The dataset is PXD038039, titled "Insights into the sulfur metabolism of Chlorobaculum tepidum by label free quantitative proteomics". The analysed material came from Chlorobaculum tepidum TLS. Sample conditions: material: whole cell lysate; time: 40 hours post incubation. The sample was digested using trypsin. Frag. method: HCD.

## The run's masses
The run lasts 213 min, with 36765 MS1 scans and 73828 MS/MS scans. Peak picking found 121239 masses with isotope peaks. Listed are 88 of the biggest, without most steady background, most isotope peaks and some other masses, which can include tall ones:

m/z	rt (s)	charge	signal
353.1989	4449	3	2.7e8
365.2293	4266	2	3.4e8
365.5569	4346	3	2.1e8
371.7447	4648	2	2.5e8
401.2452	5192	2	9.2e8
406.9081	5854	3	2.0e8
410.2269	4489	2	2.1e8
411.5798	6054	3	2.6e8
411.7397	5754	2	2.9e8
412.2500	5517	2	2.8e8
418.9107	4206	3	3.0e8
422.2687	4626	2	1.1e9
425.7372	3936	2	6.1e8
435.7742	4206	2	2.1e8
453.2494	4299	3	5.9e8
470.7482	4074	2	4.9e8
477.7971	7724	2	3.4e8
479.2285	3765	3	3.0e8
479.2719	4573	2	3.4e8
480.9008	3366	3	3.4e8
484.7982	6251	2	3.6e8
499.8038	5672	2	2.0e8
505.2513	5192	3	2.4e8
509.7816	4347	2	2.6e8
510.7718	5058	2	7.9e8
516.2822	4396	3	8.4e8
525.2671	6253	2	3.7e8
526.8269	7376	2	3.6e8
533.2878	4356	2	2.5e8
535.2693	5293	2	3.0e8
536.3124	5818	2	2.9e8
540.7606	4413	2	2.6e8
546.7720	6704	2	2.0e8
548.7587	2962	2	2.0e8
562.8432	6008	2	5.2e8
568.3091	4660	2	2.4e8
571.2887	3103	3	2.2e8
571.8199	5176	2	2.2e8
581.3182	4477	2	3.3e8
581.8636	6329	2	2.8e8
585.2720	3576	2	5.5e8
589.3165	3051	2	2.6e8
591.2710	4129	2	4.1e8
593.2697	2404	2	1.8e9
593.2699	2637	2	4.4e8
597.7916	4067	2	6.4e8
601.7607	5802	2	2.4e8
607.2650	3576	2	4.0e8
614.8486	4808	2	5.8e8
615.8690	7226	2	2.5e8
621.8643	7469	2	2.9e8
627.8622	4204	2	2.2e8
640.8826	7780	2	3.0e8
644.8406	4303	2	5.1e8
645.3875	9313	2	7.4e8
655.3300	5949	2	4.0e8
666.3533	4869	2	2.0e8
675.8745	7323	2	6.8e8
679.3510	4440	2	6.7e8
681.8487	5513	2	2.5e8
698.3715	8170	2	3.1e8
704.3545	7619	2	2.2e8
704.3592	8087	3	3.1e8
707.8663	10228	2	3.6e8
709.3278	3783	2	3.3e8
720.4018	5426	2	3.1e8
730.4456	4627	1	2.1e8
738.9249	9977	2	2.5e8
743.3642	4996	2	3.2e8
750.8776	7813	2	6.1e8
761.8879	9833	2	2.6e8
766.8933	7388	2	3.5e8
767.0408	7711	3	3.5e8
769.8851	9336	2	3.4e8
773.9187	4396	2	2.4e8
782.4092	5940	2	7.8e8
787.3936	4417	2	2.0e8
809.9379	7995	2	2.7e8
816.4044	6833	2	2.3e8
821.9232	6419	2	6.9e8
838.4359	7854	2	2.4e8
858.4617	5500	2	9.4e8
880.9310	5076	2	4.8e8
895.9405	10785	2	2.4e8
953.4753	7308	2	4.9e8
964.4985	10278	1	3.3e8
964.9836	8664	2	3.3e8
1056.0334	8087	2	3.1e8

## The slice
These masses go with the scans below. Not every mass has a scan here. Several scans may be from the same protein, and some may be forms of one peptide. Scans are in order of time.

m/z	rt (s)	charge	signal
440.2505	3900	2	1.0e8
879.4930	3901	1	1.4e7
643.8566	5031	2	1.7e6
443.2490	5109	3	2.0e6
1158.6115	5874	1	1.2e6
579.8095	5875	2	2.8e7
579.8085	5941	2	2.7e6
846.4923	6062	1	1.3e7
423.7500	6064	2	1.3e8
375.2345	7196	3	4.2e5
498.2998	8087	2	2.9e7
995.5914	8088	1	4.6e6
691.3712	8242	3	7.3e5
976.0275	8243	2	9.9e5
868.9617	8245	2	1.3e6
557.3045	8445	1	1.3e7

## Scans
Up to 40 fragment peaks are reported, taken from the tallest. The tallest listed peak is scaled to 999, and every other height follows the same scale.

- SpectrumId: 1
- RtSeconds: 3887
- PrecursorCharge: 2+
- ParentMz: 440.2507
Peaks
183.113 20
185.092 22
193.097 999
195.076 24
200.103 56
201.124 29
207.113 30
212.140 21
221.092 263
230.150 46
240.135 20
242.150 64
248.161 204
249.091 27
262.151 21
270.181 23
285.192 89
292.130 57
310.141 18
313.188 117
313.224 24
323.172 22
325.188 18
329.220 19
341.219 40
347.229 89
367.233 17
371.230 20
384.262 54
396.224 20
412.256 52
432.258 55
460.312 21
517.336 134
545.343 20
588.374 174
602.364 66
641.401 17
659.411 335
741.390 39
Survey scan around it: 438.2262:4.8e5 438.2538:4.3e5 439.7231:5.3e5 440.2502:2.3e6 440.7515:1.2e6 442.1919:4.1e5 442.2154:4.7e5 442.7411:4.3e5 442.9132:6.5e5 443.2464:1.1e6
Peak assignments:
VT-H2O internal	183.113
a2	193.097
AAG internal	200.103
VT internal	201.124
b2	221.092
y2-H2O	230.150
AGL internal	242.150
y2	248.161
GLV internal	270.181
b3	292.130
AAGL internal	313.188
y3-H2O	329.220
AGLV internal	341.219
y3	347.229
GLVT internal	371.230
y4	460.312
y5	517.336
y6	588.374
y7-H2O	641.401
y7	659.411
Sequence: GYAAGLVTK
Match probability: 0.99
Alternative assignments: none found

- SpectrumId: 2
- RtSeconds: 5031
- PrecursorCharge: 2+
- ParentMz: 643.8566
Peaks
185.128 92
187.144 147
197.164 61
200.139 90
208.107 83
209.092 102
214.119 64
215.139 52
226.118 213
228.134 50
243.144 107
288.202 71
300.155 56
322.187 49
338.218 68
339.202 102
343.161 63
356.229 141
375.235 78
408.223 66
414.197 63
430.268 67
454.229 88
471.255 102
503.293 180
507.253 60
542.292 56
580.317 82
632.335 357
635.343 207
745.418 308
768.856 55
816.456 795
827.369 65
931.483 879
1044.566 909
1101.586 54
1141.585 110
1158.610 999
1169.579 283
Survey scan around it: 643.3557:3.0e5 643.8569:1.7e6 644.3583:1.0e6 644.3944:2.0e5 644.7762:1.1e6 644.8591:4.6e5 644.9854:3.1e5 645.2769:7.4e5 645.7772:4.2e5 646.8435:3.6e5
Peak assignments:
AI internal	185.128
NL-CO internal	200.139
b2-NH3	226.118
NL internal	228.134
b2	243.144
y2	288.202
LDA internal	300.155
b3-H2O	338.218
b3-NH3	339.202
NLD internal	343.161
b3	356.229
y3	375.235
NLDA internal	414.197
b4-NH3	454.229
b4	471.255
y4	503.293
b5	542.292
y5	632.335
parent-NH3 2+	635.343
y6	745.418
y7	816.456
y8	931.483
y9	1044.566
y10-NH3	1141.585
y10	1158.610
Sequence: KNLDAIEQSIR
Match probability: 0.99
Alternative assignments: none found

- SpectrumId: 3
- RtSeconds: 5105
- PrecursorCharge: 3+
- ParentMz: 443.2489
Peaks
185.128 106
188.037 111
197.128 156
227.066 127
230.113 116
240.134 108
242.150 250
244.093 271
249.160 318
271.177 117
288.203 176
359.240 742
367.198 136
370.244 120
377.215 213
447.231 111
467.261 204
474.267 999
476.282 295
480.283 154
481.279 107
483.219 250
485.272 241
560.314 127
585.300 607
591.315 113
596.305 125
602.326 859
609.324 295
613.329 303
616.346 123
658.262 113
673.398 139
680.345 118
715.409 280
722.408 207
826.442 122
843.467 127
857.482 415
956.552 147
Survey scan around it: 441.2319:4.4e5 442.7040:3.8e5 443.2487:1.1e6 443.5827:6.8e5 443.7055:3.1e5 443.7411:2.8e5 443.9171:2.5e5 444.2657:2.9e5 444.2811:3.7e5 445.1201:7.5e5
Peak assignments:
AI internal	185.128
b2-NH3	227.066
LQ internal	242.150
b2	244.093
y2-NH3	271.177
y2	288.203
y3	359.240
QKL internal	370.244
b4-H2O	467.261
y4	474.267
b4	485.272
y5-NH3	585.300
b5-NH3	596.305
y5	602.326
b5	613.329
y6	715.409
y7-NH3	826.442
y7	843.467
y8	956.552
Sequence: DQKLQIQDAIR
Match probability: 0.99
Alternative assignments: none found
Probably mixed in: YLELGYK, 2+, precursor 443.24. Ions: y3 367.198, y4 480.283, y5 609.324, y6 722.408

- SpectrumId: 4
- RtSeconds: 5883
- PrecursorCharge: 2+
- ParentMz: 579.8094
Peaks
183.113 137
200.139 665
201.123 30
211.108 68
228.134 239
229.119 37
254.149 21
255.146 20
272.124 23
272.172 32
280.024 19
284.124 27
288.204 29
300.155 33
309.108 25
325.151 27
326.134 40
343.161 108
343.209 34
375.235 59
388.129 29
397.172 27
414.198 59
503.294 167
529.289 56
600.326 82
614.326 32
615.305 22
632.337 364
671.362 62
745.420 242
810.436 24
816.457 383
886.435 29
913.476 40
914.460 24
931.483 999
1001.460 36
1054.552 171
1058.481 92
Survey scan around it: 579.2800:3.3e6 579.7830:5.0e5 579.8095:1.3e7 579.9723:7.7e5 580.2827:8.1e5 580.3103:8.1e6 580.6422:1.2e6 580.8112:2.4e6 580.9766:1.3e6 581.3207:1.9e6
Relative to scan 2, this peptide measures about 128.09 Da lighter. The peaks in common include scan 2's y2, y3, y4, y5, y6, y7 and y8. Shifted by that mass: that scan's b3 to 228.134 (b2 here), b4 to 343.161 (b3 here), b5 to 414.198 (b4 here).
Peak assignments:
SI-H2O internal	183.113
a2	200.139
SI internal	201.123
b2-NH3	211.108
b2	228.134
LD internal	229.119
y2	288.204
LDA internal	300.155
b3-H2O	325.151
b3-NH3	326.134
b3	343.161
y3	375.235
b4-NH3	397.172
b4	414.198
y4	503.294
y5-H2O	614.326
y5-NH3	615.305
y5	632.337
y6	745.420
y7	816.457
y8-H2O	913.476
y8-NH3	914.460
y8	931.483
Sequence: NLDAIEQSIR
Match probability: 0.99
Alternative assignments: none found

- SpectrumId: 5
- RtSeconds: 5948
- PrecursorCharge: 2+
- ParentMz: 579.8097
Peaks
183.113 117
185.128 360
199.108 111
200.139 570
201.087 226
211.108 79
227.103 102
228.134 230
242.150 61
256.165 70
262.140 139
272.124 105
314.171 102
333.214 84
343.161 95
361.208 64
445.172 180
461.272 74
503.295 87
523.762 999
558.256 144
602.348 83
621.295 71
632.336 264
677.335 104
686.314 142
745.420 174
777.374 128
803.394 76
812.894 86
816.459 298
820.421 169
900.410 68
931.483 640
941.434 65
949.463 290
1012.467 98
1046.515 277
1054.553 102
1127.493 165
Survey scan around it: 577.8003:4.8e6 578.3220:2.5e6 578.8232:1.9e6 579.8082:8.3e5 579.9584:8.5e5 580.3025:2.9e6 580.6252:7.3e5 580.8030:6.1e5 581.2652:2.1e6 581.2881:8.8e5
Same precursor as scan 4. Shared peaks include that scan's b2, b3, y4, y5, y6, y7 and y8.
Peak assignments:
a2	200.139
b2-NH3	211.108
b2	228.134
AIE internal	314.171
b3	343.161
y4	503.295
y5	632.336
y6	745.420
y7	816.459
y8	931.483
Sequence: NLDAIEQSIR
Match probability: 0.99
Alternative assignments: none found

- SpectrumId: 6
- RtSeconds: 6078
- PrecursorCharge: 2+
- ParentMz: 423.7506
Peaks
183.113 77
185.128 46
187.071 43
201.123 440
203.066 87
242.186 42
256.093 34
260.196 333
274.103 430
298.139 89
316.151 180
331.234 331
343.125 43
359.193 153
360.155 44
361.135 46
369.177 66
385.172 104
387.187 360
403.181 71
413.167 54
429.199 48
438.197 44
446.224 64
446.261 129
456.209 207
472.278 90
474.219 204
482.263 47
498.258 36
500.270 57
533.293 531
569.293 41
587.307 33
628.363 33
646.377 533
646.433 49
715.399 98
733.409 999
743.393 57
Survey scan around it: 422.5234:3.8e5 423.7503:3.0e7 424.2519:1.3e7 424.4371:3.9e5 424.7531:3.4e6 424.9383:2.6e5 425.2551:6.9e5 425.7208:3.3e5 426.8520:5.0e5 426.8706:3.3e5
Peak assignments:
b2-H2O	183.113
AL internal	185.128
DA internal	187.071
b2	201.123
SD internal	203.066
y2-H2O	242.186
SDA-H2O internal	256.093
y2	260.196
SDA internal	274.103
LSD-H2O internal	298.139
LSD internal	316.151
y3	331.234
LSDA internal	387.187
SLSD internal	403.181
y4	446.261
b5-H2O	498.258
y5	533.293
b6-H2O	569.293
b6	587.307
y6-H2O	628.363
y6	646.377
y7-H2O	715.399
y7	733.409
Sequence: LSLSDALK
Match probability: 0.99
Alternative assignments: none found

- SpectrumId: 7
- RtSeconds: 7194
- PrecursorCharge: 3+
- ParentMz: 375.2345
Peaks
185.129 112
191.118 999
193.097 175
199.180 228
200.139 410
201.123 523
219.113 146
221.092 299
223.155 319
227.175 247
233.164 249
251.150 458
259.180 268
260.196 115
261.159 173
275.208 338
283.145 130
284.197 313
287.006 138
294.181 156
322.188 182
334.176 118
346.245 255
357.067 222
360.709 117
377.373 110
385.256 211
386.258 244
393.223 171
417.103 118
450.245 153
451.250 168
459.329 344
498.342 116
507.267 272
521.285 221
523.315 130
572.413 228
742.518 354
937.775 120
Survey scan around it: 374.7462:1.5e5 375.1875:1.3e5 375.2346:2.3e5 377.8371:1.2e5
Peak assignments:
a2	191.118
b2	219.113
y2	275.208
GLI internal	284.197
YGL internal	334.176
y3	346.245
y4	459.329
y5	572.413
y7	742.518
Sequence: AFYGLILAKK
Match probability: 0.95
Alternative assignments: none found

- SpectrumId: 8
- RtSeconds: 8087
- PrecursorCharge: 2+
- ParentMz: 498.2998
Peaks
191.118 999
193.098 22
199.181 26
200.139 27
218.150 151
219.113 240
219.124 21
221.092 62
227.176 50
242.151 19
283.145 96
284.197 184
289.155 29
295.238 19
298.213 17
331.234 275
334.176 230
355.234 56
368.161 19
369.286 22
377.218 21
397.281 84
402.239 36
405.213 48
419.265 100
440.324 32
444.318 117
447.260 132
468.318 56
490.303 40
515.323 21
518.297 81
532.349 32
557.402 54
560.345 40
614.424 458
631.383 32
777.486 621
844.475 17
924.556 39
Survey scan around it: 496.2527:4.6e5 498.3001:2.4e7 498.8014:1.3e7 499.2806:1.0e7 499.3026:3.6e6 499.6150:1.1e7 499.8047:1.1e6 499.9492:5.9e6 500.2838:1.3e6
Against scan 7, the neutral mass is about 128.10 Da lighter. Shared peaks include scan 7's b2. Moved by the same mass: that scan's y3 to 218.150 (y2 here), y4 to 331.234 (y3 here), y5 to 444.318 (y4 here), y7 to 614.424 (y6 here).
Peak assignments:
a2	191.118
YG-CO internal	193.098
LI-CO internal	199.181
y2-H2O	200.139
y2	218.150
b2	219.113
YG internal	221.092
LI internal	227.176
GLI internal	284.197
ILA internal	298.213
y3	331.234
YGL internal	334.176
FYG internal	368.161
GLIL internal	397.281
y4	444.318
YGLI internal	447.260
y5	557.402
y6	614.424
y7	777.486
y8	924.556
Sequence: AFYGLILAK
Match probability: 0.99
Alternative assignments: none found

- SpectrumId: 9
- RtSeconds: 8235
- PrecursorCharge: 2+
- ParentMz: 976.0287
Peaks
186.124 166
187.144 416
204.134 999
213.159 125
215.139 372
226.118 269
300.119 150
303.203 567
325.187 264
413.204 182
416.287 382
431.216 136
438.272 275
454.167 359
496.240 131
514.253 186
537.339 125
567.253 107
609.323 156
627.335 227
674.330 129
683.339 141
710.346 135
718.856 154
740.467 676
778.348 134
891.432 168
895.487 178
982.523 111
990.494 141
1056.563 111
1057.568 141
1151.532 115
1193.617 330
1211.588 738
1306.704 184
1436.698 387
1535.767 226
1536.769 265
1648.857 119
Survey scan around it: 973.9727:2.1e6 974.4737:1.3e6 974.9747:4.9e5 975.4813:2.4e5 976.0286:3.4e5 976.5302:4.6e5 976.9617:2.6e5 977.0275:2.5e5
Peak assignments:
y2-H2O	186.124
a2	187.144
y2	204.134
VL internal	213.159
b2	215.139
PGA internal	226.118
y3	303.203
PGAV internal	325.187
b4-H2O	413.204
y4	416.287
b4	431.216
PGAVL internal	438.272
HSND internal	454.167
b5-H2O	514.253
PGAVLV internal	537.339
b6-H2O	627.335
b13-H2O 2+	674.330
b13 2+	683.339
b14-NH3 2+	710.346
b14 2+	718.856
y8	740.467
b8	895.487
b9	982.523
y11	1056.563
y11 M+1	1057.568
y12	1193.617
b11	1211.588
y13	1306.704
b14	1436.698
b15	1535.767
b15 M+1	1536.769
b16	1648.857
Sequence: TLSETLLHSNDPGAVLVGK
Match probability: 0.99
Alternative assignments: none found

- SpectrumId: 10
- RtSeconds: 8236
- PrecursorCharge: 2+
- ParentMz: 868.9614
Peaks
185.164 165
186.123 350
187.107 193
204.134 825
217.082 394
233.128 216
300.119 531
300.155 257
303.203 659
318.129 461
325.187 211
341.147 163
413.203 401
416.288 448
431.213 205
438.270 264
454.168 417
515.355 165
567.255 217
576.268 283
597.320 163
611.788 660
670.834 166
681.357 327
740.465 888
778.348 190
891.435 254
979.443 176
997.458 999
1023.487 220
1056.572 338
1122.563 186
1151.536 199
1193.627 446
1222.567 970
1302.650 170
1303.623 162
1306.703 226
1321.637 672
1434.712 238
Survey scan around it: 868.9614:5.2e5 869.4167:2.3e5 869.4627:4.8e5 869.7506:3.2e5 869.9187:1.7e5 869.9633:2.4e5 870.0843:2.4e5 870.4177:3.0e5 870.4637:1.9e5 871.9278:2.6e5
Relative to scan 9, the neutral mass is about 214.13 Da lighter. The two peak together, so the shorter may have broken off the longer in the ion source. Recurring here: that scan's y2, y3, y4, y8, y11, y12 and y13. Moved by the same mass, divided by the ion's charge: that scan's b4 to 217.082 (b2 here), b8 to 681.357 (b6 here), b11 to 997.458 (b9 here), b13 2+ to 576.268 (b11 2+ here), b14 to 1222.567 (b12 here).
Peak assignments:
y2-H2O	186.123
y2-NH3	187.107
y2	204.134
b2	217.082
b3-H2O	300.119
y3	303.203
b3	318.129
PGAV internal	325.187
DPGA internal	341.147
b4-H2O	413.203
y4	416.288
b4	431.213
PGAVL internal	438.270
HSND internal	454.168
y5	515.355
b11 2+	576.268
y12 2+	597.320
b12 2+	611.788
b6	681.357
y8	740.465
b9-H2O	979.443
b9	997.458
y11	1056.572
b11	1151.536
y12	1193.627
b12	1222.567
b13-H2O	1303.623
y13	1306.703
b13	1321.637
b14	1434.712
Sequence: SETLLHSNDPGAVLVGK
Match probability: 0.99
Alternative assignments: none found

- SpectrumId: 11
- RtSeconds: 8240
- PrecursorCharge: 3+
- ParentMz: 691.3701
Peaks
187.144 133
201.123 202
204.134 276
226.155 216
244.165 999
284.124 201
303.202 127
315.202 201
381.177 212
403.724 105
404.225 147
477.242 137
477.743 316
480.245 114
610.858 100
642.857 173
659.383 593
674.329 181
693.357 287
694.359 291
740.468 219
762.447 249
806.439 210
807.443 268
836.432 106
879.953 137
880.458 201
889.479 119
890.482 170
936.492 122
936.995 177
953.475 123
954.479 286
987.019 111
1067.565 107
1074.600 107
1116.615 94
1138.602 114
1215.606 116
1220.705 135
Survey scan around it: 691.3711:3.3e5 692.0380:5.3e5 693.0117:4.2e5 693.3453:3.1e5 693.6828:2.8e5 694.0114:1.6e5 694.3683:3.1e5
Peak assignments:
b2	201.123
y2	204.134
y3	303.202
y8	740.468
y16 2+	836.432
y17 2+	879.953
y17 2+ M+1	880.458
y18 2+	936.492
y18 2+ M+1	936.995
y19 2+	987.019
y12	1215.606
Sequence: VTLSETLLHSNDPGAVLVGK and a sodium ion in place of a proton (+21.982 Da), position not fixed by the fragments
Match probability: 0.40
Alternative assignments: none found

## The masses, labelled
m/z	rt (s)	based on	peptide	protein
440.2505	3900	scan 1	GYAAGLVTK	LipD protein, putative (Q8KAV2)
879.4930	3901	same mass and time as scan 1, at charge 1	GYAAGLVTK	LipD protein, putative (Q8KAV2)
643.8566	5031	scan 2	KNLDAIEQSIR	LipD protein, putative (Q8KAV2)
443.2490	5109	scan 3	DQKLQIQDAIR	LipD protein, putative (Q8KAV2)
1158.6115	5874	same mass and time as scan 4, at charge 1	NLDAIEQSIR	LipD protein, putative (Q8KAV2)
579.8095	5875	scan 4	NLDAIEQSIR	LipD protein, putative (Q8KAV2)
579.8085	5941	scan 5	NLDAIEQSIR	LipD protein, putative (Q8KAV2)
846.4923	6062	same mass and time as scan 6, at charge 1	LSLSDALK	LipD protein, putative (Q8KAV2)
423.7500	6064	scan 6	LSLSDALK	LipD protein, putative (Q8KAV2)
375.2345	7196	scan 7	AFYGLILAKK	LipD protein, putative (Q8KAV2)
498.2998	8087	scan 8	AFYGLILAK	LipD protein, putative (Q8KAV2)
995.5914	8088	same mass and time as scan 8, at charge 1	AFYGLILAK	LipD protein, putative (Q8KAV2)
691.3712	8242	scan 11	VTLSETLLHSNDPGAVLVGK with a sodium ion in place of a proton (+21.982 Da) (unlocalised) (only a guess)	LipD protein, putative (Q8KAV2), if the peptide is right
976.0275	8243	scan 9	TLSETLLHSNDPGAVLVGK	LipD protein, putative (Q8KAV2)
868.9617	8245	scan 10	SETLLHSNDPGAVLVGK	LipD protein, putative (Q8KAV2)
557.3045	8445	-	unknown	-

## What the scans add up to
- Scans 1, 2, 3, 4, 5, 6, 7, 8, 9 and 10: 9 peptides of LipD protein, putative (CT2049, Q8KAV2). These scans cover residues 30-37, 72-90, 171-190, 202-210 and 225-235 of its 450 residues. Scan 11 may belong here too.